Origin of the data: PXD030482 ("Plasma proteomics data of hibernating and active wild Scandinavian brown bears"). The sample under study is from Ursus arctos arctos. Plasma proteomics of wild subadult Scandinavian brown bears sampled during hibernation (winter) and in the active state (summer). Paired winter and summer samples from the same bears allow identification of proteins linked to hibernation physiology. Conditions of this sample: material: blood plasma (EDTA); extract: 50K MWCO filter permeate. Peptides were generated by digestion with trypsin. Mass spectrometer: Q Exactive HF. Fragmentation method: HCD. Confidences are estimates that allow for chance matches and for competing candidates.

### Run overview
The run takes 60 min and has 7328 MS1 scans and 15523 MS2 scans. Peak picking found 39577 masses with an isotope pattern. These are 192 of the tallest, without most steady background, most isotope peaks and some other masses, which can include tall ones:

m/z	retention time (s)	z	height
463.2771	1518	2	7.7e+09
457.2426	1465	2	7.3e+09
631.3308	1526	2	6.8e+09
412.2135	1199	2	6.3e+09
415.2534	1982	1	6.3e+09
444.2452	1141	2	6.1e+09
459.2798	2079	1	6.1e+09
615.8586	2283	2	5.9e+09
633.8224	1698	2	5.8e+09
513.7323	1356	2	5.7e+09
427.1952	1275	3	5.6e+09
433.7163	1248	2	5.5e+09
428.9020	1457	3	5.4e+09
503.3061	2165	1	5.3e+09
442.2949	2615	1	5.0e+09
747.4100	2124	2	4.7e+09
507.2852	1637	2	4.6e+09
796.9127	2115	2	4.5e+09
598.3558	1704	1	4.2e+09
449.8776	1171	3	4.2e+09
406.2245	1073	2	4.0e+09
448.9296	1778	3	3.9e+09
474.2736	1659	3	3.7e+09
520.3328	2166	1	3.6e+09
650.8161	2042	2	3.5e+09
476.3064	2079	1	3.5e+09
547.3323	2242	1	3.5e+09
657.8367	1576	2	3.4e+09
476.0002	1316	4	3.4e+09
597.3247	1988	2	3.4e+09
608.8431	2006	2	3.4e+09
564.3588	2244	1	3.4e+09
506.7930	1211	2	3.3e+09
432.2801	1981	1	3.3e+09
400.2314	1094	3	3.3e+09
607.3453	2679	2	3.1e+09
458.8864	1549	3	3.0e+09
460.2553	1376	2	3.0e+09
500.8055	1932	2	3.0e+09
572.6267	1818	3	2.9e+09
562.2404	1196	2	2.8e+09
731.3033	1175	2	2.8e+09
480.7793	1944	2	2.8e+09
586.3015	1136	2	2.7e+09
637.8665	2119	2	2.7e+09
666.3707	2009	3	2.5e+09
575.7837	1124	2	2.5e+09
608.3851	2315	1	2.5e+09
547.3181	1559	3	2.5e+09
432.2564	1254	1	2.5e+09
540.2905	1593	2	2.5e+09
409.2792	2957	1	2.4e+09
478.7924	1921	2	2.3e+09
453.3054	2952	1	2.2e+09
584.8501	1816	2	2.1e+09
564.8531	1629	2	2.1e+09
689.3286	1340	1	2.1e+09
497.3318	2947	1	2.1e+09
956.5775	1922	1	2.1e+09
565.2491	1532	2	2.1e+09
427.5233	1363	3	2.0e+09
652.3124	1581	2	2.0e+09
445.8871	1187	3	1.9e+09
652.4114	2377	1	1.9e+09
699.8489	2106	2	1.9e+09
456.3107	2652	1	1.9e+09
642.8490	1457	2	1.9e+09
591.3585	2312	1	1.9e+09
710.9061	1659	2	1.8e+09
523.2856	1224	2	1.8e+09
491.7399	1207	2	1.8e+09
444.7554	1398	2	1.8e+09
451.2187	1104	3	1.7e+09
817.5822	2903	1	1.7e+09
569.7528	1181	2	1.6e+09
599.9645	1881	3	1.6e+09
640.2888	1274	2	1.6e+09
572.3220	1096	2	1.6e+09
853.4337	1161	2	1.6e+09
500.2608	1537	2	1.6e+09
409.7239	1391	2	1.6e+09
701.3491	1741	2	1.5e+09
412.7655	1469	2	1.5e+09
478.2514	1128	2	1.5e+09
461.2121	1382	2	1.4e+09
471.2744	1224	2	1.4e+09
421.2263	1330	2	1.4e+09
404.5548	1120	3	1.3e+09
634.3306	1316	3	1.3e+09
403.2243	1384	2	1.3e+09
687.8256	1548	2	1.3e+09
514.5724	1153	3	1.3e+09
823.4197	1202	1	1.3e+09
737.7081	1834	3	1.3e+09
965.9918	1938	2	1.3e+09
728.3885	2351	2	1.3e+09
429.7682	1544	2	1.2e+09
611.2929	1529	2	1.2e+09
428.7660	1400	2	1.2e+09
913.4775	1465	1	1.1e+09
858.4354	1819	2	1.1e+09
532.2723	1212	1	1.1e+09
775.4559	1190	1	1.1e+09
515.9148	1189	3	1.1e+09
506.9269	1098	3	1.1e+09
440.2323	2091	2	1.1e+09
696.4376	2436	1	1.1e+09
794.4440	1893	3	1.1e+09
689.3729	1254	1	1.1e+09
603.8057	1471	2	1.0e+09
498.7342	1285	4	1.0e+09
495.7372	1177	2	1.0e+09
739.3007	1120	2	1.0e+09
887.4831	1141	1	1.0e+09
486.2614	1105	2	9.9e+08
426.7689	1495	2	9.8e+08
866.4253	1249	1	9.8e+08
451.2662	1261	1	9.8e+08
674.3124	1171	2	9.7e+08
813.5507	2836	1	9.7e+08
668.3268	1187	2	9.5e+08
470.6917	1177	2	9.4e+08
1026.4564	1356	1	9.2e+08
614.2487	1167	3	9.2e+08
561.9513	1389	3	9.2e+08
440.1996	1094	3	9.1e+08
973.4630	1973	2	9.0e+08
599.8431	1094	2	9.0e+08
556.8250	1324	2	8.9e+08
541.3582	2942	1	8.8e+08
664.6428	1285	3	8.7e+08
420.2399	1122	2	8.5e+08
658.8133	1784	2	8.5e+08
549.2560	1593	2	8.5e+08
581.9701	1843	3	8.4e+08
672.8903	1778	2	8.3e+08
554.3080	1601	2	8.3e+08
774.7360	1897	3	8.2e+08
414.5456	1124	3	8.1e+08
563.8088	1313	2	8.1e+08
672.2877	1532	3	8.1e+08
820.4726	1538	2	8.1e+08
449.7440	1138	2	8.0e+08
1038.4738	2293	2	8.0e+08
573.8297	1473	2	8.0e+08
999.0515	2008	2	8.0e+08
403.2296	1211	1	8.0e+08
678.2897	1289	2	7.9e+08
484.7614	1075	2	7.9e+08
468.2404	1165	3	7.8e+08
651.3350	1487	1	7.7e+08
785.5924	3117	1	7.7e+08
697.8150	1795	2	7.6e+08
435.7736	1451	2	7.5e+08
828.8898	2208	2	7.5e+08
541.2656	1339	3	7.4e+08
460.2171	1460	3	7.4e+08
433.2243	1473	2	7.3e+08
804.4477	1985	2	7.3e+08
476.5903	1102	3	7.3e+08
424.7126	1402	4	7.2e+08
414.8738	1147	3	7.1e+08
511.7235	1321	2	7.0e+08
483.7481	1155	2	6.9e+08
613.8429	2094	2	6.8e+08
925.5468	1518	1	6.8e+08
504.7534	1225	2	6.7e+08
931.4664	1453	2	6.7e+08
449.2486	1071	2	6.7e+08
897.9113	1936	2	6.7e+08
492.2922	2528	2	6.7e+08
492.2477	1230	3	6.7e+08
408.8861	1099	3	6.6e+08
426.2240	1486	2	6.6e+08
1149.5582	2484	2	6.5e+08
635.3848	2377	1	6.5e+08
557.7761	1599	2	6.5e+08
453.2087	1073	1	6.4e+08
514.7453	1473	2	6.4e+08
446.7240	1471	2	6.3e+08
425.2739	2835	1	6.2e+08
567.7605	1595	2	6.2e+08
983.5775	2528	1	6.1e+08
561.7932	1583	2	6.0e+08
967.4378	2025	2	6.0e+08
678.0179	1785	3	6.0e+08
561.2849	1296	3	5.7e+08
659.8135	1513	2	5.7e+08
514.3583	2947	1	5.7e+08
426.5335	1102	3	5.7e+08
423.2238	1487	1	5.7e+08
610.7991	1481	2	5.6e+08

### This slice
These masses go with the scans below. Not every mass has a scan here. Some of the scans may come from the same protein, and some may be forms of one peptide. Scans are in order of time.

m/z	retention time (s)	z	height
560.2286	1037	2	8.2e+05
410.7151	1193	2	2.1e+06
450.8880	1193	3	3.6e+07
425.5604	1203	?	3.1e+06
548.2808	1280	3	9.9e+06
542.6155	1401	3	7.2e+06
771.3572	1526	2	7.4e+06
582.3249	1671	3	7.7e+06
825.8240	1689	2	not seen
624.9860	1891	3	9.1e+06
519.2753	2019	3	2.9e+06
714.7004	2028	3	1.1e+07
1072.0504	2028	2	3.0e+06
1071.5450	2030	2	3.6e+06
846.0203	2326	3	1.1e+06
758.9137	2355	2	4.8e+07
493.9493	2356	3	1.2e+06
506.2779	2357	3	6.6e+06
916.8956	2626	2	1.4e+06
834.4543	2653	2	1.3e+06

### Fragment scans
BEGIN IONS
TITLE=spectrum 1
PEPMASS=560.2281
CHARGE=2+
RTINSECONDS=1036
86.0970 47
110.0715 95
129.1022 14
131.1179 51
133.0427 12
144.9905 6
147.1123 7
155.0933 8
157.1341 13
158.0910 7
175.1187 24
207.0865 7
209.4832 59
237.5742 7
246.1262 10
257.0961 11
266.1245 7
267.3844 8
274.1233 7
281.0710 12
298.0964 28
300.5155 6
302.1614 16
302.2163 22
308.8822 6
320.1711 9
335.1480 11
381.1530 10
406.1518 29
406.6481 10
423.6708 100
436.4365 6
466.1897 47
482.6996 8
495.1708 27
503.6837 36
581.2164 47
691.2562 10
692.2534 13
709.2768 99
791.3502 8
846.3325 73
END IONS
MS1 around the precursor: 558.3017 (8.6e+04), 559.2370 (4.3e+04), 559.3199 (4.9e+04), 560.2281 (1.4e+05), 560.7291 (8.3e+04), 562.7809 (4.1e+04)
Fragment assignments: 175.1187 -> y1 +R, 335.1480 -> y2 +C(+57.02), 466.1897 -> y3 +M, 581.2164 -> y4 +D, 709.2768 -> y5 +Q, 846.3325 -> y6 +H, 423.6708 -> y6^2, 503.6837 -> y7^2 +C(+57.02), 274.1233 -> b2 +LC(+57.02), 158.0910 -> y1-NH3, 692.2534 -> y5-NH3, 495.1708 -> y7-NH3^2, 246.1262 -> a2, 266.1245 -> HQ internal, 298.0964 -> C(+57.02)H internal, 381.1530 -> HQD internal, 86.0970 -> imm. L/I, 110.0715 -> imm. H, 133.0427 -> imm. C(cam)
Assignment: LC(+57.02)HQDMC(+57.02)R, 99%
Protein: Complement C3 (C3, A0A8M1FPW0, Ursus maritimus)

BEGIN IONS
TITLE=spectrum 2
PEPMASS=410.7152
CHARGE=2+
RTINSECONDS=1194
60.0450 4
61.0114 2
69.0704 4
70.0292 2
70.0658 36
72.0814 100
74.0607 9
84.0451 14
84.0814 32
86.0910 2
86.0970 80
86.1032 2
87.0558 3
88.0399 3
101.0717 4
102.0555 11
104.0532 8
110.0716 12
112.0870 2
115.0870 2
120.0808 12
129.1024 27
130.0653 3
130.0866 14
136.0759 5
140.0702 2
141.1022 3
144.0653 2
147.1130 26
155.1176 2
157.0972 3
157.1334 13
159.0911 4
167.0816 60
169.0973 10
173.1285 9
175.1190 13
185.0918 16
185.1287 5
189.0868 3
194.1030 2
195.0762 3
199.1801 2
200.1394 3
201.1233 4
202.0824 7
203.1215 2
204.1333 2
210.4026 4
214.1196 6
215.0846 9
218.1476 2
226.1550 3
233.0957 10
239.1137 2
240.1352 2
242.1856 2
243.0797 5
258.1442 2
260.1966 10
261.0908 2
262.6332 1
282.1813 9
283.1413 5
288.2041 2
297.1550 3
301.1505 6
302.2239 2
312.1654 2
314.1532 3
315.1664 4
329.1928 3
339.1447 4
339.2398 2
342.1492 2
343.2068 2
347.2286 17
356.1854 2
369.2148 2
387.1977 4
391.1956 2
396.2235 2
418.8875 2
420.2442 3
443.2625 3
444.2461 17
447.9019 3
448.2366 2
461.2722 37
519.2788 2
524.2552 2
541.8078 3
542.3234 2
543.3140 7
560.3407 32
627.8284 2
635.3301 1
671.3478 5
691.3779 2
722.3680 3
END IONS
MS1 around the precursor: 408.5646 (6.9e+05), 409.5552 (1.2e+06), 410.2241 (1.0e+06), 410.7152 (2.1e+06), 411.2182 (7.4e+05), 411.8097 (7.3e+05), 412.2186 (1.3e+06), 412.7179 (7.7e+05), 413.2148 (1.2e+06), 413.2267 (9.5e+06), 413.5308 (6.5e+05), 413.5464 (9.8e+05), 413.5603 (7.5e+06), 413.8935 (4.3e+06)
Fragment assignments: 147.1130 -> y1 +K, 260.1966 -> y2 +L, 347.2286 -> y3 +S, 461.2722 -> y4 +N, 560.3407 -> y5 +V, 691.3779 -> y6 +M, 261.0908 -> b2 +EM, 129.1024 -> y1-H2O, 130.0866 -> y1-NH3, 242.1856 -> y2-H2O, 443.2625 -> y4-H2O, 444.2461 -> y4-NH3, 543.3140 -> y5-NH3, 243.0797 -> b2-H2O, 342.1492 -> b3-H2O, 102.0555 -> a1, 233.0957 -> a2, 173.1285 -> SL-CO internal, 201.1233 -> SL internal, 202.0824 -> NS internal, 214.1196 -> VN internal, 283.1413 -> VNS-H2O internal, 297.1550 -> NSL-H2O internal, 301.1505 -> VNS internal, 315.1664 -> NSL internal, 60.0450 -> imm. S, 72.0814 -> imm. V, 84.0451 -> imm. E-H2O, 84.0814 -> imm. K-NH3, 86.0970 -> imm. L/I, 87.0558 -> imm. N, 104.0532 -> imm. M
Assignment: EMVNSLK, 99%
Protein: Fibroleukin (FGL2, A0A452QEZ8, Ursus americanus)

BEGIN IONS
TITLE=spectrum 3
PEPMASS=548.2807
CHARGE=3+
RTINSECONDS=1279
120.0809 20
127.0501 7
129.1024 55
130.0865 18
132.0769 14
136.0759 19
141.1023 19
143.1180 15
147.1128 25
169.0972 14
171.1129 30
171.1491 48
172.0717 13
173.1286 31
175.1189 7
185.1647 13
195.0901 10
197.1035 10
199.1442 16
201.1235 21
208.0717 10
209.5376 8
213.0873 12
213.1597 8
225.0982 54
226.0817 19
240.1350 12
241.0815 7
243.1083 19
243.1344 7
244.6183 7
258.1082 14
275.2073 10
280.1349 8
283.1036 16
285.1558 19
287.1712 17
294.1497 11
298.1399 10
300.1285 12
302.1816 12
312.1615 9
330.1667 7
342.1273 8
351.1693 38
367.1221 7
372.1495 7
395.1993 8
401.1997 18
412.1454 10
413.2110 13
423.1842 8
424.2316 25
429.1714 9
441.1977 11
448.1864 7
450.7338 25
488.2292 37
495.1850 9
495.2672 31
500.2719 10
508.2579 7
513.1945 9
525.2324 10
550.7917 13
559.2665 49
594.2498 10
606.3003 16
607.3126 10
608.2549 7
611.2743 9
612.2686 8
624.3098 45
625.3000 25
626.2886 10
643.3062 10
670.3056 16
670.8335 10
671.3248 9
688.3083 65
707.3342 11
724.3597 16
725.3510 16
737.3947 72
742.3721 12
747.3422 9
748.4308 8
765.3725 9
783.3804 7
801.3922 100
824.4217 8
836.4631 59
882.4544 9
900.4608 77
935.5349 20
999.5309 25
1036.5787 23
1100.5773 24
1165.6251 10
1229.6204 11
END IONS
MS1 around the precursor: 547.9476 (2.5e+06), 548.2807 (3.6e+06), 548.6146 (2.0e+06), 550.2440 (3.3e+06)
Fragment assignments: 147.1128 -> y1 +K, 294.1497 -> y2 +M(+15.99), 351.1693 -> y3 +G, 488.2292 -> y4 +H, 244.6183 -> y4^2, 559.2665 -> y5 +A, 280.1349 -> y5^2, 688.3083 -> y6 +E, 801.3922 -> y7 +L, 401.1997 -> y7^2, 900.4608 -> y8 +V, 450.7338 -> y8^2, 999.5309 -> y9 +V, 500.2719 -> y9^2, 1100.5773 -> y10 +T, 550.7917 -> y10^2, 1229.6204 -> y11 +E, 171.1129 -> b2 +LG, 285.1558 -> b3 +N, 413.2110 -> b4 +Q, 643.3062 -> b6 +ET, 742.3721 -> b7 +V, 129.1024 -> y1-H2O, 130.0865 -> y1-NH3, 287.1712 -> y3-CH4SO, 424.2316 -> y4-CH4SO, 495.2672 -> y5-CH4SO, 624.3098 -> y6-CH4SO, 737.3947 -> y7-CH4SO, 783.3804 -> y7-H2O, 836.4631 -> y8-CH4SO, 882.4544 -> y8-H2O, 935.5349 -> y9-CH4SO, 1036.5787 -> y10-CH4SO, 1165.6251 -> y11-CH4SO, 670.8335 -> y12-NH3^2, 395.1993 -> b4-H2O, 525.2324 -> b5-NH3, 625.3000 -> b6-H2O, 724.3597 -> b7-H2O, 725.3510 -> b7-NH3, 824.4217 -> b8-NH3, 143.1180 -> a2, 171.1491 -> VV-CO internal, 172.0717 -> GN internal, 173.1286 -> TV-CO internal, 185.1647 -> VL-CO internal, 199.1442 -> VV internal, 201.1235 -> TV internal, 213.1597 -> VL internal, 243.1083 -> NQ internal, 243.1344 -> LE internal, 258.1082 -> QE internal, 300.1285 -> GNQ internal, 330.1667 -> ETV internal, 372.1495 -> NQE internal, 429.1714 -> GNQE internal
Assignment: LGNQETVVLEAHGM(+15.99)K via the M+1 peak, 99%
Protein: Complement C3 (C3, A0A8M1FPW0, Ursus maritimus)

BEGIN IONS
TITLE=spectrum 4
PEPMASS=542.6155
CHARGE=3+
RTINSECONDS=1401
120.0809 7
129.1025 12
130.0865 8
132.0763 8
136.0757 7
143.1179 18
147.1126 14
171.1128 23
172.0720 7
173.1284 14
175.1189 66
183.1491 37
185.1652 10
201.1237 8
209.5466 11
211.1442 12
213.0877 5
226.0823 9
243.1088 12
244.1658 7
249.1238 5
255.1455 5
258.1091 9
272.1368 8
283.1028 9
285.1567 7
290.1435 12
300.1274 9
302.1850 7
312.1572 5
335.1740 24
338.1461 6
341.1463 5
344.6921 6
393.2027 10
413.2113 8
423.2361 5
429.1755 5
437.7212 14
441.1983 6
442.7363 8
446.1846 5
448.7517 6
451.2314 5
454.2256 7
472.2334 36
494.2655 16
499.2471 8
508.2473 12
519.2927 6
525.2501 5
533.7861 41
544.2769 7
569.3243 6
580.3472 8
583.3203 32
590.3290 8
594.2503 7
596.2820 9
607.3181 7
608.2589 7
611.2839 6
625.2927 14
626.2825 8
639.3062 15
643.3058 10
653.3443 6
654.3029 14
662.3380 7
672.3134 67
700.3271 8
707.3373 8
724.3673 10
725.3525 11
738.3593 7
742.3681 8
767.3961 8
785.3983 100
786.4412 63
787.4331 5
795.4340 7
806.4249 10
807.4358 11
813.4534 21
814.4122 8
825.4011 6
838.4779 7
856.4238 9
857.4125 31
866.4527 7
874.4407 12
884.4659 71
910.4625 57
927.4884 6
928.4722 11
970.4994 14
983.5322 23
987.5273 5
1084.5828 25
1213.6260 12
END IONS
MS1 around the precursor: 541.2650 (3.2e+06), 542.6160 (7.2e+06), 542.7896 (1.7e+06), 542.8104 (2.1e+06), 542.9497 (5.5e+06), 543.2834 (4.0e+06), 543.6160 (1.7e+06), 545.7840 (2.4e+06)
Fragment assignments: 147.1126 -> y1 +K, 335.1740 -> y3 +GM, 472.2334 -> y4 +H, 272.1368 -> y5^2 +A, 672.3134 -> y6 +E, 785.3983 -> y7 +L, 393.2027 -> y7^2, 884.4659 -> y8 +V, 442.7363 -> y8^2, 983.5322 -> y9 +V, 1084.5828 -> y10 +T, 1213.6260 -> y11 +E, 607.3181 -> y11^2, 171.1128 -> b2 +LG, 285.1567 -> b3 +N, 413.2113 -> b4 +Q, 643.3058 -> b6 +ET, 742.3681 -> b7 +V, 129.1025 -> y1-H2O, 130.0865 -> y1-NH3, 454.2256 -> y4-H2O, 654.3029 -> y6-H2O, 866.4527 -> y8-H2O, 533.7861 -> y10-H2O^2, 662.3380 -> y12-H2O^2, 625.2927 -> b6-H2O, 626.2825 -> b6-NH3, 724.3673 -> b7-H2O, 725.3525 -> b7-NH3, 143.1179 -> a2, 172.0720 -> GN internal, 173.1284 -> TV-CO internal, 201.1237 -> TV internal, 243.1088 -> NQ internal, 258.1091 -> QE internal, 338.1461 -> EAH internal, 429.1755 -> GNQE internal, 451.2314 -> LEAH internal
Assignment: LGNQETVVLEAHGMK, 99%
Protein: Complement C3 (C3, A0A8M1FPW0, Ursus maritimus)

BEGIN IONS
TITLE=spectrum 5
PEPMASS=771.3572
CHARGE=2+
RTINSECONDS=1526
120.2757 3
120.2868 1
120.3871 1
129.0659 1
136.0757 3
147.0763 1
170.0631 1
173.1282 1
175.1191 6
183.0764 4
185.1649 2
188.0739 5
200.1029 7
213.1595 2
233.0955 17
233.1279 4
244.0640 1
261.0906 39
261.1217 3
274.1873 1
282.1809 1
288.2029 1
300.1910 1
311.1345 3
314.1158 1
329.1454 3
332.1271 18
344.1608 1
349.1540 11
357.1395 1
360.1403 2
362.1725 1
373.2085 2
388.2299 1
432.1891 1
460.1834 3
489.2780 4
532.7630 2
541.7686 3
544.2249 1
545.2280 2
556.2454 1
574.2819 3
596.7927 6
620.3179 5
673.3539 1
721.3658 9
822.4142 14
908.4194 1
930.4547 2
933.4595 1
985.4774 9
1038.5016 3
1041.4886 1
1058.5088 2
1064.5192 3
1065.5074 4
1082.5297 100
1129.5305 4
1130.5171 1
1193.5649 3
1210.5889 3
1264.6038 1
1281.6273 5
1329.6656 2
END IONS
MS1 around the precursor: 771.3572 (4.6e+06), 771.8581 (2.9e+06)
Fragment assignments: 175.1191 -> y1 +R, 274.1873 -> y2 +V, 388.2299 -> y3 +N, 489.2780 -> y4 +T, 620.3179 -> y5 +M, 721.3658 -> y6 +T, 822.4142 -> y7 +T, 985.4774 -> y8 +Y, 1082.5297 -> y9 +P, 541.7686 -> y9^2, 1210.5889 -> y10 +Q, 1281.6273 -> y11 +A, 261.0906 -> b2 +ME, 332.1271 -> b3 +A, 460.1834 -> b4 +Q, 1064.5192 -> y9-H2O, 1065.5074 -> y9-NH3, 532.7630 -> y9-H2O^2, 1193.5649 -> y10-NH3, 596.7927 -> y10-H2O^2, 1264.6038 -> y11-NH3, 314.1158 -> b3-H2O, 233.0955 -> a2, 432.1891 -> a4, 200.1029 -> AQ internal, 233.1279 -> PY-CO internal, 261.1217 -> PY internal, 311.1345 -> EAQ-H2O internal, 329.1454 -> EAQ internal, 344.1608 -> PYT-H2O internal, 362.1725 -> PYT internal, 136.0757 -> imm. Y
Assignment: MEAQPYTTMTNVR, 99%
Protein: Complement C3 (C3, A0A8M1FPW0, Ursus maritimus)
Likely co-fragmented peptide: VLSLAQEQVGGSPEK, charge 2, m/z 771.41; its peaks: 213.1595 -> b2, 300.1910 -> b3, 373.2085 -> y3, 574.2819 -> y6, 673.3539 -> y7, 930.4547 -> y9, 1058.5088 -> y10, 1329.6656 -> y13

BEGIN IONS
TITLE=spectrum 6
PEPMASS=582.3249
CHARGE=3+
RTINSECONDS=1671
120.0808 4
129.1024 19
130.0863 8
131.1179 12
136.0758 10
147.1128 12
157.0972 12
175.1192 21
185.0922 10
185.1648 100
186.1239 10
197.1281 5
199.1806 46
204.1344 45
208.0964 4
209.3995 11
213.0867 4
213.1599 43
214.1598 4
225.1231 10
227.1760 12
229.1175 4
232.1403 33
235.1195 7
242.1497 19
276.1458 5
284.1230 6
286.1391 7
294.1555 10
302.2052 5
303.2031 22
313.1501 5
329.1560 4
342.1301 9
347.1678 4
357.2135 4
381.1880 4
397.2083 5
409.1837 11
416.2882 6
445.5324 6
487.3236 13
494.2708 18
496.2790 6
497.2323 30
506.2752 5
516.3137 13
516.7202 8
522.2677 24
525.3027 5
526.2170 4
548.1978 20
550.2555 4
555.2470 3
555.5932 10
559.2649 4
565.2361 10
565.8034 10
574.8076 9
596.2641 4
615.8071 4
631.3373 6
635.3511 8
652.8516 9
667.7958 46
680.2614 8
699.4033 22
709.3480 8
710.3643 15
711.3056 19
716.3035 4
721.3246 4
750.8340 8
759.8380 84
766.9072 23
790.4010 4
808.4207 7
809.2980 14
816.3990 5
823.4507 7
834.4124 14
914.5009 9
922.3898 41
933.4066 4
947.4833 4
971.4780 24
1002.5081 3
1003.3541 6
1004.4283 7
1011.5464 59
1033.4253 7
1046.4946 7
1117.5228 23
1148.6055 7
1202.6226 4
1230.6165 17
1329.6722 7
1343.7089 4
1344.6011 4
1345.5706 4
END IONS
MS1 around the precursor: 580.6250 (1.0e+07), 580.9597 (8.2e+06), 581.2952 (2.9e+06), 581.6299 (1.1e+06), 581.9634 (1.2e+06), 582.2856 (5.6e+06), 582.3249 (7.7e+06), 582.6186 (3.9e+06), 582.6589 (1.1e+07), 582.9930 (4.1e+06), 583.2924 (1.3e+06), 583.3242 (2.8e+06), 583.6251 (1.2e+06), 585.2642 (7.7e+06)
Fragment assignments: 147.1128 -> y1 +K, 204.1344 -> y2 +G, 303.2031 -> y3 +V, 416.2882 -> y4 +L, 487.3236 -> y5 +A, 699.4033 -> y7 +PD, 914.5009 -> y9 +SQ, 1011.5464 -> y10 +P, 506.2752 -> y10^2, 1148.6055 -> y11 +H, 574.8076 -> y11^2, 652.8516 -> y13^2 +GV, 710.3643 -> y14^2 +D, 766.9072 -> y15^2 +L, 823.4507 -> y16^2 +L, 213.1599 -> b2 +VL, 1329.6722 -> b13, 129.1024 -> y1-H2O, 130.0863 -> y1-NH3, 186.1239 -> y2-H2O, 565.8034 -> y11-H2O^2, 185.1648 -> a2, 284.1230 -> PDA internal, 286.1391 -> LDG internal, 294.1555 -> GVH internal, 313.1501 -> PSQ internal, 397.2083 -> PDAL internal, 409.1837 -> DGVH internal, 496.2790 -> PDALV internal, 596.2641 -> PSQPDA internal
Assignment: VLLDGVHPSQPDALVGK, 99%
Protein: Complement C3 (C3, A0A8M1FPW0, Ursus maritimus)

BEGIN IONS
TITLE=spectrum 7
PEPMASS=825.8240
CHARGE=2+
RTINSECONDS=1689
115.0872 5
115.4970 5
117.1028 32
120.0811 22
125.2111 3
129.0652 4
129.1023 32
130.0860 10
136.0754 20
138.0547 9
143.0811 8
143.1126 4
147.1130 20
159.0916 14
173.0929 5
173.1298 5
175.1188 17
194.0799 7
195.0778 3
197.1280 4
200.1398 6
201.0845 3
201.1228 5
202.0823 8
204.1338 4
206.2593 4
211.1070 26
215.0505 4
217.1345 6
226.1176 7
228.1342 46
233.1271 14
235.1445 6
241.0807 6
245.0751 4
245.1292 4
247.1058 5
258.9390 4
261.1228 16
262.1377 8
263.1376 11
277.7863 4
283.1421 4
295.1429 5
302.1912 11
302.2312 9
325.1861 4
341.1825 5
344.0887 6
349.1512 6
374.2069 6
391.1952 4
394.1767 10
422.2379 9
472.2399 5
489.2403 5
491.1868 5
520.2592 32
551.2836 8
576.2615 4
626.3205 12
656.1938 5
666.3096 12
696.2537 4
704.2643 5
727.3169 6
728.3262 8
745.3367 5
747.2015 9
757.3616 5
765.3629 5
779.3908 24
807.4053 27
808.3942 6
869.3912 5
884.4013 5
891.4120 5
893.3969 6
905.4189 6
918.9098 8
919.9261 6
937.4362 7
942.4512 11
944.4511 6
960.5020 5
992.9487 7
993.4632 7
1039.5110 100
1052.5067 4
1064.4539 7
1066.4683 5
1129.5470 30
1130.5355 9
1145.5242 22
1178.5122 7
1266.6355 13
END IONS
Fragment assignments: 147.1130 -> y1 +K, 262.1377 -> y2 +D, 626.3205 -> y5 +HQV, 757.3616 -> y6 +M, 1064.4539 -> y8 +C(+57.02)F, 344.0887 -> b3 +C(+39.99)AE, 747.2015 -> b6 +ENC(+57.02), 129.1023 -> y1-H2O, 130.0860 -> y1-NH3, 472.2399 -> y4-NH3, 120.0811 -> imm. F
Assignment: C(+39.99)AEENC(+57.02)FMHQVDK, 40%
Protein: Complement C3 (C3, A0A8M1FPW0, Ursus maritimus), if the peptide is right

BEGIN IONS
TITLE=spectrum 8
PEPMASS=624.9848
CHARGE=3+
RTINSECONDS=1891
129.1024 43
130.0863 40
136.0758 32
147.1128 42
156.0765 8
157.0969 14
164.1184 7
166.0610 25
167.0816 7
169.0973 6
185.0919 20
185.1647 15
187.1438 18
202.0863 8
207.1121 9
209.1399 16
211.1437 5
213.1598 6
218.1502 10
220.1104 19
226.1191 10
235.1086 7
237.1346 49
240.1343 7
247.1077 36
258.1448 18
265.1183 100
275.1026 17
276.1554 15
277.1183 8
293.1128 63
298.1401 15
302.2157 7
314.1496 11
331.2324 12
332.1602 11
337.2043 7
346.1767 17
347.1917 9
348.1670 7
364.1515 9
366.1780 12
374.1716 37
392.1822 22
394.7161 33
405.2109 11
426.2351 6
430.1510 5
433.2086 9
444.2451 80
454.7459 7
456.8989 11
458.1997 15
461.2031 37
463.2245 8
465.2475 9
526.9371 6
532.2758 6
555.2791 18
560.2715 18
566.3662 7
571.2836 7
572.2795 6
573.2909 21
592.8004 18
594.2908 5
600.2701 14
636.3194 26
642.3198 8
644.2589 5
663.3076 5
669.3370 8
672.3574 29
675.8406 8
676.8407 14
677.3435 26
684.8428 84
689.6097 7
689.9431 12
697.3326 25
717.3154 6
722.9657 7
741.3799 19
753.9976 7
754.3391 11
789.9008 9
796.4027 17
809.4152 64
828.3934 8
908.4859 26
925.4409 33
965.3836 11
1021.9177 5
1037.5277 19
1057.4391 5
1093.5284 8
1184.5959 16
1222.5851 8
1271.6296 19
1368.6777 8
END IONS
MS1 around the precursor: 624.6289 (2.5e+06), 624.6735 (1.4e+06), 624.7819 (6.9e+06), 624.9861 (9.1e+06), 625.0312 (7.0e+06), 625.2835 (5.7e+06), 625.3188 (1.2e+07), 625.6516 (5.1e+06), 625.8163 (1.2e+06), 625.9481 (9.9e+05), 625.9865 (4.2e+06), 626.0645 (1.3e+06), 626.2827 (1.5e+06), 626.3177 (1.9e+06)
Fragment assignments: 147.1128 -> y1 +K, 276.1554 -> y2 +E, 347.1917 -> y3 +A, 444.2451 -> y4 +P, 573.2909 -> y5 +E, 672.3574 -> y6 +V, 809.4152 -> y7 +H, 405.2109 -> y7^2, 908.4859 -> y8 +V, 454.7459 -> y8^2, 1037.5277 -> y9 +E, 1184.5959 -> y10 +F, 592.8004 -> y10^2, 1271.6296 -> y11 +S, 636.3194 -> y11^2, 1368.6777 -> y12 +P, 684.8428 -> y12^2, 741.3799 -> y13^2 +L, 293.1128 -> b2 +EY, 392.1822 -> b3 +V, 129.1024 -> y1-H2O, 130.0863 -> y1-NH3, 258.1448 -> y2-H2O, 426.2351 -> y4-H2O, 555.2791 -> y5-H2O, 675.8406 -> y12-H2O^2, 275.1026 -> b2-H2O, 374.1716 -> b3-H2O, 265.1183 -> a2, 157.0969 -> PS-CO internal, 167.0816 -> PS-H2O internal, 169.0973 -> PA internal, 185.0919 -> PS internal, 185.1647 -> VL-CO internal, 207.1121 -> SF-CO internal, 209.1399 -> VH-CO internal, 211.1437 -> LP internal, 213.1598 -> VL internal, 235.1086 -> SF internal, 237.1346 -> VH internal, 277.1183 -> FE internal, 298.1401 -> EPA internal, 314.1496 -> PSF-H2O internal, 332.1602 -> PSF internal, 348.1670 -> EVH-H2O internal, 364.1515 -> SFE internal, 366.1780 -> EVH internal, 461.2031 -> PSFE internal, 465.2475 -> EVHV internal, 560.2715 -> PSFEV internal, 697.3326 -> PSFEVH internal, 136.0758 -> imm. Y
Assignment: EYVLPSFEVHVEPAEK, 99%
Protein: Complement C3 (C3, A0A8M1FPW0, Ursus maritimus)

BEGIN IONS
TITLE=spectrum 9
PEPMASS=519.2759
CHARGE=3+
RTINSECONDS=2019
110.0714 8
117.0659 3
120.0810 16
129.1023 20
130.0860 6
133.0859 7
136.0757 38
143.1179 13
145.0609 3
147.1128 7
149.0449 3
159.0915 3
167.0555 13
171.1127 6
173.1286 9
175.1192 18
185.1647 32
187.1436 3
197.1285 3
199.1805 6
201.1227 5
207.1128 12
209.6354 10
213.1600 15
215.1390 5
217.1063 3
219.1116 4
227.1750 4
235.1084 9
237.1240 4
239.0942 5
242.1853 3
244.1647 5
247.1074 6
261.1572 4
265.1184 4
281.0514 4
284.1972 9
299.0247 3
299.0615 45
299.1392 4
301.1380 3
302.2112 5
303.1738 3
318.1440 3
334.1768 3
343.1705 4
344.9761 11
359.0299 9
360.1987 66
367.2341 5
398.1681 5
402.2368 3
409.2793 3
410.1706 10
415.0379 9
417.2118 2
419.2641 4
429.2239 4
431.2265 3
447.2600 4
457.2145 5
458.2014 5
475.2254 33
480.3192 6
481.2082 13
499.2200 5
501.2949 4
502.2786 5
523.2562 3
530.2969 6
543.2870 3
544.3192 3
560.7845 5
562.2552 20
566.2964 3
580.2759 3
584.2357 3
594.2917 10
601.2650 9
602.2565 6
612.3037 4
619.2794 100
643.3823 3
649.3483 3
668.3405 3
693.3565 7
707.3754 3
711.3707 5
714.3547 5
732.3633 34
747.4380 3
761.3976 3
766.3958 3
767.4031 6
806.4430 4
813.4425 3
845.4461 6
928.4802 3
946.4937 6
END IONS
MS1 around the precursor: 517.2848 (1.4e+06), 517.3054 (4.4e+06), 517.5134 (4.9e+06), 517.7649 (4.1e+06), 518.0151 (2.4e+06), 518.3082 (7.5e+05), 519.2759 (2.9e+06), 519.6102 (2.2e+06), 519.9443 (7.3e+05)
Fragment assignments: 175.1192 -> y1 +R, 303.1738 -> y2 +Q, 360.1987 -> y3 +G, 475.2254 -> y4 +N(+0.98), 562.2552 -> y5 +S, 619.2794 -> y6 +G, 732.3633 -> y7 +I, 845.4461 -> y8 +L, 946.4937 -> y9 +T, 213.1600 -> b2 +LV, 284.1972 -> b3 +A, 447.2600 -> b4 +Y, 711.3707 -> b6 +YT, 343.1705 -> y3-NH3, 457.2145 -> y4-H2O, 458.2014 -> y4-NH3, 601.2650 -> y6-H2O, 602.2565 -> y6-NH3, 301.1380 -> y6-H2O^2, 714.3547 -> y7-H2O, 928.4802 -> y9-H2O, 693.3565 -> b6-H2O, 806.4430 -> b7-H2O, 185.1647 -> a2, 419.2641 -> a4, 117.0659 -> GS-CO internal, 143.1179 -> VA-CO internal, 145.0609 -> GS internal, 171.1127 -> VA internal, 187.1436 -> TL-CO internal, 197.1285 -> TL-H2O internal, 199.1805 -> LI-CO internal, 207.1128 -> AY-CO internal, 215.1390 -> TL internal, 227.1750 -> LI internal, 235.1084 -> AY internal, 237.1240 -> YT-CO internal, 247.1074 -> YT-H2O internal, 265.1184 -> YT internal, 334.1768 -> VAY internal, 398.1681 -> AYY internal, 499.2200 -> AYYT internal, 136.0757 -> imm. Y
Assignment: LVAYYTLIGSN(+0.98)GQR, 99%
Protein: Complement C3 (C3, A0A8M1FPW0, Ursus maritimus)

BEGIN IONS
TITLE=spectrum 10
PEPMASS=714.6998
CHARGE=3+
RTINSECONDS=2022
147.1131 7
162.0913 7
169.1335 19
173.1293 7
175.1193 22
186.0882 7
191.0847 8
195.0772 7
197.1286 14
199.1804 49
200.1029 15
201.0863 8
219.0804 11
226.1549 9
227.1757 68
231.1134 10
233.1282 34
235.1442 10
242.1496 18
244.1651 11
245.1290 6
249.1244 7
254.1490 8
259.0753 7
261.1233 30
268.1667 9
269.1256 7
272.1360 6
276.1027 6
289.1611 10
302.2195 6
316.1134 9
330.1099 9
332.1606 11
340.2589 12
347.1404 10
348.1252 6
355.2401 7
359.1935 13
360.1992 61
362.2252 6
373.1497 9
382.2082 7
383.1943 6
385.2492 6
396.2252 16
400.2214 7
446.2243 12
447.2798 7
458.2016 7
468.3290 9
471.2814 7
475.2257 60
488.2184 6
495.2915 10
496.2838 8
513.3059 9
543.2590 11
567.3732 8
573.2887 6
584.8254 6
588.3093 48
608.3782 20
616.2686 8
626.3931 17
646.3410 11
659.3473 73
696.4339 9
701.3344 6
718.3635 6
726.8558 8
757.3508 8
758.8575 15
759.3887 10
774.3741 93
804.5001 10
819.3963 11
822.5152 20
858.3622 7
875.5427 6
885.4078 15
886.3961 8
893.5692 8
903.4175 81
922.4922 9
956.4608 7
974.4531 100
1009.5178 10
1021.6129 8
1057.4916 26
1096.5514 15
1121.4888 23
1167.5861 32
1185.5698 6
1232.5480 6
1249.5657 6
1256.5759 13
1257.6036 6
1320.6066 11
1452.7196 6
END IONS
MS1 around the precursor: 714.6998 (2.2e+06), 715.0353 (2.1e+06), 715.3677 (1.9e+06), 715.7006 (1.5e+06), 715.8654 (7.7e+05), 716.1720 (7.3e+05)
Fragment assignments: 175.1193 -> y1 +R, 289.1611 -> y2 +N, 360.1992 -> y3 +A, 475.2257 -> y4 +D, 588.3093 -> y5 +I, 659.3473 -> y6 +A, 774.3741 -> y7 +D, 903.4175 -> y8 +E, 974.4531 -> y9 +A, 1121.4888 -> y10 +M(+15.99), 758.8575 -> y14^2, 227.1757 -> b2 +IL, 340.2589 -> b3 +L, 626.3931 -> b6 +QGT, 822.5152 -> b8 +PV, 1021.6129 -> b10 +AQ, 272.1360 -> y2-NH3, 458.2016 -> y4-NH3, 757.3508 -> y7-NH3, 885.4078 -> y8-H2O, 886.3961 -> y8-NH3, 1057.4916 -> y10-CH4SO, 616.2686 -> y11-H2O^2, 726.8558 -> y14-CH4SO^2, 608.3782 -> b6-H2O, 804.5001 -> b8-H2O, 875.5427 -> b9-H2O, 199.1804 -> a2, 169.1335 -> PV-CO internal, 186.0882 -> QG internal, 191.0847 -> M(+15.99)A-CO internal, 197.1286 -> PV internal, 200.1029 -> AQ internal, 201.0863 -> AE internal, 219.0804 -> M(+15.99)A internal, 242.1496 -> LQ internal, 268.1667 -> PVA internal, 276.1027 -> QM(+15.99) internal, 316.1134 -> AED internal, 330.1099 -> M(+15.99)AE-H2O internal, 347.1404 -> AQM(+15.99) internal, 348.1252 -> M(+15.99)AE internal, 396.2252 -> PVAQ internal, 400.2214 -> LQGT internal, 543.2590 -> PVAQM(+15.99) internal
Assignment: ILLQGTPVAQM(+15.99)AEDAIDANR, 99%
Protein: Complement C3 (C3, A0A8M1FPW0, Ursus maritimus)

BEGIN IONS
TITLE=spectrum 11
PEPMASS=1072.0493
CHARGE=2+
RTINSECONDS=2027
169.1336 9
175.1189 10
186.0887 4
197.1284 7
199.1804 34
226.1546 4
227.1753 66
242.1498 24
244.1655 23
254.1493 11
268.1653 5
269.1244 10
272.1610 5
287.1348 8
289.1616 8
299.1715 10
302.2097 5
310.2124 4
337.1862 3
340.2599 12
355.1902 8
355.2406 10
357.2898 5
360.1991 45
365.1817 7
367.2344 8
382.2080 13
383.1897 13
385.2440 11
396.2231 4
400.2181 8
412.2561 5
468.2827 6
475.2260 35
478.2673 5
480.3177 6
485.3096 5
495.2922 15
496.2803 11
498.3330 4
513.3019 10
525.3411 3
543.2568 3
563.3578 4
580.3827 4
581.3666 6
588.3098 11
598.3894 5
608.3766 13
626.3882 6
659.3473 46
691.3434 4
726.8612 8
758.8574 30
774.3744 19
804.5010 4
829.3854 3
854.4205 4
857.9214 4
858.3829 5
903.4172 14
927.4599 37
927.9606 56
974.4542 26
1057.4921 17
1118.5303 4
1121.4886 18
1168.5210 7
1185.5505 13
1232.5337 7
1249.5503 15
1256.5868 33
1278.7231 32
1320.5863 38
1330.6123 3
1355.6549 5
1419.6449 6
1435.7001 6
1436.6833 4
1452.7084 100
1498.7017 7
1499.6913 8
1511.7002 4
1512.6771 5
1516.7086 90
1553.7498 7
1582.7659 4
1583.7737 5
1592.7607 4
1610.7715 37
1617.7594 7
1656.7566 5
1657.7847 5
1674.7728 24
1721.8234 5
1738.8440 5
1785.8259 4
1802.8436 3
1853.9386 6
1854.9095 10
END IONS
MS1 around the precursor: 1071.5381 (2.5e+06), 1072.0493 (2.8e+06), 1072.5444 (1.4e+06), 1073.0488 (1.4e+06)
Fragment assignments: 175.1189 -> y1 +R, 289.1616 -> y2 +N, 360.1991 -> y3 +A, 475.2260 -> y4 +D, 588.3098 -> y5 +I, 659.3473 -> y6 +A, 774.3744 -> y7 +D, 903.4172 -> y8 +E, 974.4542 -> y9 +A, 1121.4886 -> y10 +M(+15.99), 1249.5503 -> y11 +Q, 1320.5863 -> y12 +A, 1419.6449 -> y13 +V, 1516.7086 -> y14 +P, 758.8574 -> y14^2, 1617.7594 -> y15 +T, 1674.7728 -> y16 +G, 1802.8436 -> y17 +Q, 227.1753 -> b2 +IL, 340.2599 -> b3 +L, 525.3411 -> b5 +QG, 626.3882 -> b6 +T, 1853.9386 -> b18, 1057.4921 -> y10-CH4SO, 1185.5505 -> y11-CH4SO, 1256.5868 -> y12-CH4SO, 1355.6549 -> y13-CH4SO, 1452.7084 -> y14-CH4SO, 1498.7017 -> y14-H2O, 1499.6913 -> y14-NH3, 726.8612 -> y14-CH4SO^2, 1553.7498 -> y15-CH4SO, 1610.7715 -> y16-CH4SO, 1656.7566 -> y16-H2O, 829.3854 -> y16-NH3^2, 1738.8440 -> y17-CH4SO, 608.3766 -> b6-H2O, 804.5010 -> b8-H2O, 199.1804 -> a2, 598.3894 -> a6, 169.1336 -> PV-CO internal, 186.0887 -> QG internal, 197.1284 -> PV internal, 242.1498 -> LQ internal, 268.1653 -> PVA internal, 269.1244 -> QGT-H2O internal, 287.1348 -> QGT internal, 299.1715 -> LQG internal, 396.2231 -> PVAQ internal, 400.2181 -> LQGT internal, 412.2561 -> LLQG internal, 543.2568 -> PVAQM(+15.99) internal
Assignment: ILLQGTPVAQM(+15.99)AEDAIDANR via the M+1 peak, 99%
Protein: Complement C3 (C3, A0A8M1FPW0, Ursus maritimus)

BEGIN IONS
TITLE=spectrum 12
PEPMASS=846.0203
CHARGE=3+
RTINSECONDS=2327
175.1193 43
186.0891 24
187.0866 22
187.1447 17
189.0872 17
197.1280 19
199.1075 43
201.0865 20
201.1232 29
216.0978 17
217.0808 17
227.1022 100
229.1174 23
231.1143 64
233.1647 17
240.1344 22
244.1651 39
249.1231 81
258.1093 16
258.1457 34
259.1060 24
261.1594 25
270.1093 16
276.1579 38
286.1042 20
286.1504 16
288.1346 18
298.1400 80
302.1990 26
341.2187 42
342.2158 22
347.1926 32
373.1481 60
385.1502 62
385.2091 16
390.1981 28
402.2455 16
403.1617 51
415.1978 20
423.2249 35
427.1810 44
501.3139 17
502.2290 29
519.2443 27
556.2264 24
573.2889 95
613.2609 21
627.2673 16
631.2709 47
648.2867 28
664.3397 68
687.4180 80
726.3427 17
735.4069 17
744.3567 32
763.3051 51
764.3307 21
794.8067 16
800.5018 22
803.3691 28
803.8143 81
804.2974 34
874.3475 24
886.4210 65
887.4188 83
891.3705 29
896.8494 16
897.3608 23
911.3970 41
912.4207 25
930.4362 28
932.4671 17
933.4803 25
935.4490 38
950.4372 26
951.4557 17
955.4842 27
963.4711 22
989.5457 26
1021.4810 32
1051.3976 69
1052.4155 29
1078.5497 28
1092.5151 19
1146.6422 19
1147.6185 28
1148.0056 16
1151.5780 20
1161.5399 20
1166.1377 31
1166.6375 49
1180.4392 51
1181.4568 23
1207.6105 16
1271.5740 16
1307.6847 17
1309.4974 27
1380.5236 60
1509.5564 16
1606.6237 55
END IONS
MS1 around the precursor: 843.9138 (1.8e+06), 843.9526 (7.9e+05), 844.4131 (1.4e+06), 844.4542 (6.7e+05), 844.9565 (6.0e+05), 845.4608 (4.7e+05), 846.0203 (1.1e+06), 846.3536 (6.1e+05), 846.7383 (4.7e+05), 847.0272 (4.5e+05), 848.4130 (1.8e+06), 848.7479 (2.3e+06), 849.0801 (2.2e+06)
Fragment assignments: 276.1579 -> y2 +EK, 390.1981 -> y3 +N, 519.2443 -> y4 +E, 648.2867 -> y5 +E, 763.3051 -> y6 +D, 891.3705 -> y7 +Q, 1051.3976 -> y8 +C(+57.02), 1180.4392 -> y9 +E, 1309.4974 -> y10 +E, 1380.5236 -> y11 +A, 1509.5564 -> y12 +E, 1606.6237 -> y13 +P, 803.8143 -> y13^2, 896.8494 -> y14^2 +W, 217.0808 -> b2 +DT, 403.1617 -> b3 +W, 502.2290 -> b4 +V, 631.2709 -> b5 +E, 744.3567 -> b6 +L, 930.4362 -> b7 +W, 258.1457 -> y2-H2O, 187.0866 -> y3-NH3^2, 373.1481 -> y6-H2O^2, 874.3475 -> y7-NH3, 794.8067 -> y13-H2O^2, 385.1502 -> b3-H2O, 613.2609 -> b5-H2O, 726.3427 -> b6-H2O, 912.4207 -> b7-H2O, 189.0872 -> a2, 298.1400 -> PEA internal, 415.1978 -> WVE internal, 427.1810 -> PEAE internal, 556.2264 -> PEAEE internal
Assignment: DTWVELWPEAEEC(+57.02)QDEENEK, 99%
Protein: Complement C3 (C3, A0A8M1FPW0, Ursus maritimus)

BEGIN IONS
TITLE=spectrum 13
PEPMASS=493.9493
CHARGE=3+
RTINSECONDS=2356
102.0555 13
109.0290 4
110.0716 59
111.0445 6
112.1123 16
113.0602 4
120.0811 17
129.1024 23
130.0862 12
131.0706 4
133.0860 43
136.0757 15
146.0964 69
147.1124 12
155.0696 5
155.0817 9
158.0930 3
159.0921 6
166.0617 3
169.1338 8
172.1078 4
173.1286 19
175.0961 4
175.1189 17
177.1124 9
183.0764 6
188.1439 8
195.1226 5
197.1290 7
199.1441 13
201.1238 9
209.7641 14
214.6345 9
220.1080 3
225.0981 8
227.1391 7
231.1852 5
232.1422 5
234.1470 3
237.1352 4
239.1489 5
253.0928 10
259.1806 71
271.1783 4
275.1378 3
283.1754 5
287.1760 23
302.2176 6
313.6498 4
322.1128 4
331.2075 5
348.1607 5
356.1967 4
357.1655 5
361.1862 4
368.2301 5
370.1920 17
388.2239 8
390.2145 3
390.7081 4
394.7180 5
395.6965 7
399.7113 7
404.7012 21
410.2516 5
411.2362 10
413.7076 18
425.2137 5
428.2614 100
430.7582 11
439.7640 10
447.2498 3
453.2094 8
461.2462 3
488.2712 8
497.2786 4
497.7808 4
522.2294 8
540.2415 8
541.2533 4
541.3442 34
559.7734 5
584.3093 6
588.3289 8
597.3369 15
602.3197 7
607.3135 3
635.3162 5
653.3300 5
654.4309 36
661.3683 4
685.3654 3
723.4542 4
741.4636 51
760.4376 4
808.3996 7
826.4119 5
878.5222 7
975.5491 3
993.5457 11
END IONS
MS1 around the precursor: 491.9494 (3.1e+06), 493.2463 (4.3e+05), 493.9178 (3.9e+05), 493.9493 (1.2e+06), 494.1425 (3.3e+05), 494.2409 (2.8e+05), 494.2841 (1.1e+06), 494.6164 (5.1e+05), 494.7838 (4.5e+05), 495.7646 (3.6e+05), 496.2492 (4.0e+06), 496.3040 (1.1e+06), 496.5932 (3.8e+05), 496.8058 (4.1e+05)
Fragment assignments: 175.1189 -> y1 +R, 232.1422 -> y2 +G, 331.2075 -> y3 +V, 428.2614 -> y4 +P, 214.6345 -> y4^2, 541.3442 -> y5 +L, 271.1783 -> y5^2, 654.4309 -> y6 +L, 741.4636 -> y7 +S, 878.5222 -> y8 +H, 439.7640 -> y8^2, 993.5457 -> y9 +D, 497.2786 -> y9^2, 597.3369 -> y11^2 +TV, 287.1760 -> b2 +(+26.02)-IF, 388.2239 -> b3 +T, 602.3197 -> b5 +VD, 370.1920 -> b6^2 +H, 826.4119 -> b7 +S, 413.7076 -> b7^2, 158.0930 -> y1-NH3, 410.2516 -> y4-H2O, 411.2362 -> y4-NH3, 723.4542 -> y7-H2O, 430.7582 -> y8-H2O^2, 975.5491 -> y9-H2O, 588.3289 -> y11-H2O^2, 584.3093 -> b5-H2O, 361.1862 -> b6-H2O^2, 808.3996 -> b7-H2O, 404.7012 -> b7-H2O^2, 461.2462 -> b8-H2O^2, 112.1123 -> a1, 259.1806 -> a2, 488.2712 -> p-NH3^3, 169.1338 -> PV-CO internal, 173.1286 -> TV-CO internal, 197.1290 -> PV internal, 201.1238 -> TV internal, 225.0981 -> HS internal, 253.0928 -> DH internal, 453.2094 -> TVDH internal, 110.0716 -> imm. H, 120.0811 -> imm. F, 497.7808 -> y9^2 isotope
Assignment: (+26.02)-IFTVDHSLLPVGR, 85%
Protein: Complement C3 (C3, A0A8M1FPW0, Ursus maritimus)

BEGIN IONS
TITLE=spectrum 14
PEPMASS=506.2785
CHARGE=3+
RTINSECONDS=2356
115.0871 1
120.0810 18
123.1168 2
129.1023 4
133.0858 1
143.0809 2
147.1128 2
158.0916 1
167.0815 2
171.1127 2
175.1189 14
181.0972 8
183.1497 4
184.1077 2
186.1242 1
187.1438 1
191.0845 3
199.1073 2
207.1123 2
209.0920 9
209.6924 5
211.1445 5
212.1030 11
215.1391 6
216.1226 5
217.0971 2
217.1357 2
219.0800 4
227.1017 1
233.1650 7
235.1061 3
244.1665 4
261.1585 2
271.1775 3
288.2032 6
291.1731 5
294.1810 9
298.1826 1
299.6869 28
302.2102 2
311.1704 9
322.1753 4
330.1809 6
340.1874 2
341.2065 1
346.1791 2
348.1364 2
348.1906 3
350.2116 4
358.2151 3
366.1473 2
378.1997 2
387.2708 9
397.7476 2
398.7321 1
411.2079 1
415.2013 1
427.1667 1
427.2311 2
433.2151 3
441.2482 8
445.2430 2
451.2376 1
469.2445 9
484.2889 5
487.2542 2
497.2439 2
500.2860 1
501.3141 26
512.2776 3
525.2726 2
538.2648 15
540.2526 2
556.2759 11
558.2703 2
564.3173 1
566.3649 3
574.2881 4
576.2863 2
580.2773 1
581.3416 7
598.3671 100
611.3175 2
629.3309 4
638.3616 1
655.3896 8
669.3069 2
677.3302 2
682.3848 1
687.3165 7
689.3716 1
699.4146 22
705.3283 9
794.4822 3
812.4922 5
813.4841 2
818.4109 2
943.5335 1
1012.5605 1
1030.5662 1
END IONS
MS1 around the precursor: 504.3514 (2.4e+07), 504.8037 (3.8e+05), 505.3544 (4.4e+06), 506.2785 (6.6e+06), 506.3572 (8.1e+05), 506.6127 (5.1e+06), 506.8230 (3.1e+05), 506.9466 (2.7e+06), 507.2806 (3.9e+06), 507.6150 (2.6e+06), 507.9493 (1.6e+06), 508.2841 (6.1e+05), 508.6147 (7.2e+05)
Fragment assignments: 175.1189 -> y1 +R, 288.2032 -> y2 +L, 387.2708 -> y3 +V, 501.3141 -> y4 +N, 598.3671 -> y5 +P, 299.6869 -> y5^2, 699.4146 -> y6 +T, 350.2116 -> y6^2, 812.4922 -> y7 +I, 943.5335 -> y8 +M, 1030.5662 -> y9 +S, 227.1017 -> b2 +EP, 340.1874 -> b3 +L, 487.2542 -> b4 +F, 574.2881 -> b5 +S, 705.3283 -> b6 +M, 818.4109 -> b7 +I, 158.0916 -> y1-NH3, 271.1775 -> y2-NH3, 484.2889 -> y4-NH3, 581.3416 -> y5-NH3, 291.1731 -> y5-NH3^2, 682.3848 -> y6-NH3, 341.2065 -> y6-H2O^2, 794.4822 -> y7-H2O, 397.7476 -> y7-H2O^2, 1012.5605 -> y9-H2O, 209.0920 -> b2-H2O, 322.1753 -> b3-H2O, 469.2445 -> b4-H2O, 556.2759 -> b5-H2O, 687.3165 -> b6-H2O, 199.1073 -> a2, 677.3302 -> a6, 183.1497 -> PL-CO internal, 184.1077 -> PN-CO internal, 187.1438 -> IT-CO internal, 191.0845 -> SM-CO internal, 207.1123 -> FS-CO internal, 211.1445 -> PL internal, 212.1030 -> PN internal, 215.1391 -> IT internal, 217.0971 -> FS-H2O internal, 219.0800 -> SM internal, 233.1650 -> LF-CO internal, 235.1061 -> FS internal, 261.1585 -> LF internal, 311.1704 -> PNV internal, 330.1809 -> LFS-H2O internal, 346.1791 -> MIT internal, 348.1364 -> FSM-H2O internal, 348.1906 -> LFS internal, 358.2151 -> PLF internal, 366.1473 -> FSM internal, 445.2430 -> PLFS internal, 576.2863 -> PLFSM internal, 689.3716 -> PLFSMI internal, 120.0810 -> imm. F
Assignment: EPLFSMITPNVLR, 99%
Protein: Complement C3 (C3, A0A8M1FPW0, Ursus maritimus)

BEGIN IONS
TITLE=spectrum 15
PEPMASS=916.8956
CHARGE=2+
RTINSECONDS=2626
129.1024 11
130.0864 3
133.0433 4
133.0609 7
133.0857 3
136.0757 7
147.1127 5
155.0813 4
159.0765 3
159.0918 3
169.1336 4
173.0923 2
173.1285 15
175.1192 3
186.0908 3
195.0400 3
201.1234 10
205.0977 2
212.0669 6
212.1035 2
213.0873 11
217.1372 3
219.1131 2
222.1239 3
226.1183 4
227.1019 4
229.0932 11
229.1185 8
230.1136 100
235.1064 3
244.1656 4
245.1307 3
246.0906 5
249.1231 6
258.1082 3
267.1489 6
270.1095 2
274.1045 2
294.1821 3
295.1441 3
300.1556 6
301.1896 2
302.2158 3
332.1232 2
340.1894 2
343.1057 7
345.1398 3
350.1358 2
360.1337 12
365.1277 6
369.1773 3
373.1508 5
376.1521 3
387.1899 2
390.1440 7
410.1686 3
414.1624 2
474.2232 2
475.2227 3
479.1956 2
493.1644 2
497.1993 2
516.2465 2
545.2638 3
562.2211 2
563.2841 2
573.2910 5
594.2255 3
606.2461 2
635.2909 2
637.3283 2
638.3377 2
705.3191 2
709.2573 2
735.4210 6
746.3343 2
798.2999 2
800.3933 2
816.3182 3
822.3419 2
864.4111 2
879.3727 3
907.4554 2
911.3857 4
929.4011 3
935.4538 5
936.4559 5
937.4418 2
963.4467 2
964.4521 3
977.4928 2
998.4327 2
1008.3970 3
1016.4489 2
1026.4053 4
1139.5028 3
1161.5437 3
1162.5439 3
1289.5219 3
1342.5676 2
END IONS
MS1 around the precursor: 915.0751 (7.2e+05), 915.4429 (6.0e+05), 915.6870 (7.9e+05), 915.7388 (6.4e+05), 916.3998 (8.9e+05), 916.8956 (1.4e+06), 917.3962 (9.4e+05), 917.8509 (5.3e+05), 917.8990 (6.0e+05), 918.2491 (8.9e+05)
Fragment assignments: 133.0609 -> y1 +N, 230.1136 -> y2 +P, 390.1440 -> y3 +C(+57.02), 229.1185 -> b2 +DL, 300.1556 -> b3 +A, 387.1899 -> b4 +S, 879.3727 -> b8, 1026.4053 -> b9 +M(+15.99), 1139.5028 -> b10 +I, 212.1035 -> y2-H2O, 213.0873 -> y2-NH3, 369.1773 -> b4-H2O, 516.2465 -> b5-H2O, 746.3343 -> b7-H2O, 1008.3970 -> b9-H2O, 201.1234 -> a2, 365.1277 -> FGC(+57.02) internal, 376.1521 -> DM(+15.99)I internal, 475.2227 -> DM(+15.99)IV internal, 133.0433 -> imm. C(cam)
Assignment: DLASFTEDM(+15.99)IVFGC(+57.02)PN via the M+1 peak, 99%
Protein: Complement C3 (C3, A0A8M1FPW0, Ursus maritimus)

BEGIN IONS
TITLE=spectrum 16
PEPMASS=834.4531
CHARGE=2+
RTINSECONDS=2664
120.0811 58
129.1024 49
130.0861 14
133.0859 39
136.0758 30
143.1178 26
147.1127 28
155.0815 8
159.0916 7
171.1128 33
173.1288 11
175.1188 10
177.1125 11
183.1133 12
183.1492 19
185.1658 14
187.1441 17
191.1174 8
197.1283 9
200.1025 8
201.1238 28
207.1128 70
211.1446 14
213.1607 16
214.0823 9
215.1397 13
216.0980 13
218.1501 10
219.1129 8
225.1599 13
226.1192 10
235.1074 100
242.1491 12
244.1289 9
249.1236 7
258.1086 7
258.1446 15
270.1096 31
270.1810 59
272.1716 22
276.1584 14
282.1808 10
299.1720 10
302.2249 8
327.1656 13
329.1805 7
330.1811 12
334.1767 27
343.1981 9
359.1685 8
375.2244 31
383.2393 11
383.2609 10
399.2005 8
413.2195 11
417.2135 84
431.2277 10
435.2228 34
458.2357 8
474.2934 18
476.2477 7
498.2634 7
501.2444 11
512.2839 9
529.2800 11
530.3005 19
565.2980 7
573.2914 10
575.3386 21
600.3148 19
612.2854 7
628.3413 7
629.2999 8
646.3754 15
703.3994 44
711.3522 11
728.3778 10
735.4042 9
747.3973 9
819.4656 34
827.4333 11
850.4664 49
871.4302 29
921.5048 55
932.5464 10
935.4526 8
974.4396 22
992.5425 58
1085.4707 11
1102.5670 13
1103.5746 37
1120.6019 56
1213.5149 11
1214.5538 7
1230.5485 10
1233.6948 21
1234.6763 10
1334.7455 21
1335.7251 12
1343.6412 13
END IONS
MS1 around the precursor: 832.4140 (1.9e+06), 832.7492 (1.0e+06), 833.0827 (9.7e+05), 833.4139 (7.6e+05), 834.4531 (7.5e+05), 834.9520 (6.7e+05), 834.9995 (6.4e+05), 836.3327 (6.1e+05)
Fragment assignments: 147.1127 -> y1 +K, 276.1584 -> y2 +E, 375.2244 -> y3 +V, 474.2934 -> y4 +V, 575.3386 -> y5 +T, 646.3754 -> y6 +A, 703.3994 -> y7 +G, 850.4664 -> y8 +F, 921.5048 -> y9 +A, 992.5425 -> y10 +A, 1120.6019 -> y11 +Q, 1233.6948 -> y12 +I, 1334.7455 -> y13 +T, 235.1074 -> b2 +SF, 334.1767 -> b3 +V, 435.2228 -> b4 +T, 747.3973 -> b7 +IQA, 129.1024 -> y1-H2O, 130.0861 -> y1-NH3, 258.1446 -> y2-H2O, 1103.5746 -> y11-NH3, 417.2135 -> b4-H2O, 530.3005 -> b5-H2O, 207.1128 -> a2, 173.1288 -> VT-CO internal, 183.1133 -> VT-H2O internal, 187.1441 -> TI-CO internal, 191.1174 -> AF-CO internal, 197.1283 -> TI-H2O internal, 200.1025 -> QA internal, 201.1238 -> VT internal, 215.1397 -> TI internal, 219.1129 -> AF internal, 242.1491 -> IQ internal, 329.1805 -> GATV internal, 343.1981 -> TIQ internal, 120.0811 -> imm. F
Assignment: SFVTIQAAFGATVVEK, 99%
Protein: Complement C3 (C3, A0A8M1FPW0, Ursus maritimus)

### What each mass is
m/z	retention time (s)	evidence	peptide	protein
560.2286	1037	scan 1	LC(+57.02)HQDMC(+57.02)R	Complement C3 (A0A8M1FPW0)
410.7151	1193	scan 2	EMVNSLK	FGL2
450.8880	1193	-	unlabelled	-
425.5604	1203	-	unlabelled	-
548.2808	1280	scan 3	LGNQETVVLEAHGM(+15.99)K via the M+1 peak	Complement C3 (A0A8M1FPW0)
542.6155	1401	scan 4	LGNQETVVLEAHGMK	Complement C3 (A0A8M1FPW0)
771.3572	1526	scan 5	MEAQPYTTMTNVR	Complement C3 (A0A8M1FPW0)
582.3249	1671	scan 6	VLLDGVHPSQPDALVGK	Complement C3 (A0A8M1FPW0)
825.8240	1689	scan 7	C(+39.99)AEENC(+57.02)FMHQVDK (only a guess)	Complement C3 (A0A8M1FPW0), if the peptide is right
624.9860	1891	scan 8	EYVLPSFEVHVEPAEK	Complement C3 (A0A8M1FPW0)
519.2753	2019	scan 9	LVAYYTLIGSN(+0.98)GQR	Complement C3 (A0A8M1FPW0)
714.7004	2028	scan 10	ILLQGTPVAQM(+15.99)AEDAIDANR	Complement C3 (A0A8M1FPW0)
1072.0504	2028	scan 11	ILLQGTPVAQM(+15.99)AEDAIDANR via the M+1 peak	Complement C3 (A0A8M1FPW0)
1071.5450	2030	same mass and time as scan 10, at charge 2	ILLQGTPVAQM(+15.99)AEDAIDANR	Complement C3 (A0A8M1FPW0)
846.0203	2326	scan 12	DTWVELWPEAEEC(+57.02)QDEENEK	Complement C3 (A0A8M1FPW0)
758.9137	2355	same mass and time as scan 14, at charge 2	EPLFSMITPNVLR	Complement C3 (A0A8M1FPW0)
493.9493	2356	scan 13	(+26.02)-IFTVDHSLLPVGR	Complement C3 (A0A8M1FPW0)
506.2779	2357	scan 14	EPLFSMITPNVLR	Complement C3 (A0A8M1FPW0)
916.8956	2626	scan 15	DLASFTEDM(+15.99)IVFGC(+57.02)PN via the M+1 peak	Complement C3 (A0A8M1FPW0)
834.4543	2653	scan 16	SFVTIQAAFGATVVEK	Complement C3 (A0A8M1FPW0)

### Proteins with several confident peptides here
- Scans 1, 3, 4, 5, 6, 8, 9, 10, 11, 12, 13, 14, 15 and 16: 12 peptides of Complement C3 (C3, A0A8M1FPW0, Ursus maritimus). These scans cover residues 24-51, 104-119, 149-161, 226-241, 306-322, 440-452, 530-543, 981-1000, 1506-1513, 1625-1644 and 1648-1663 of its 1663 residues. Scan 7 may belong here too.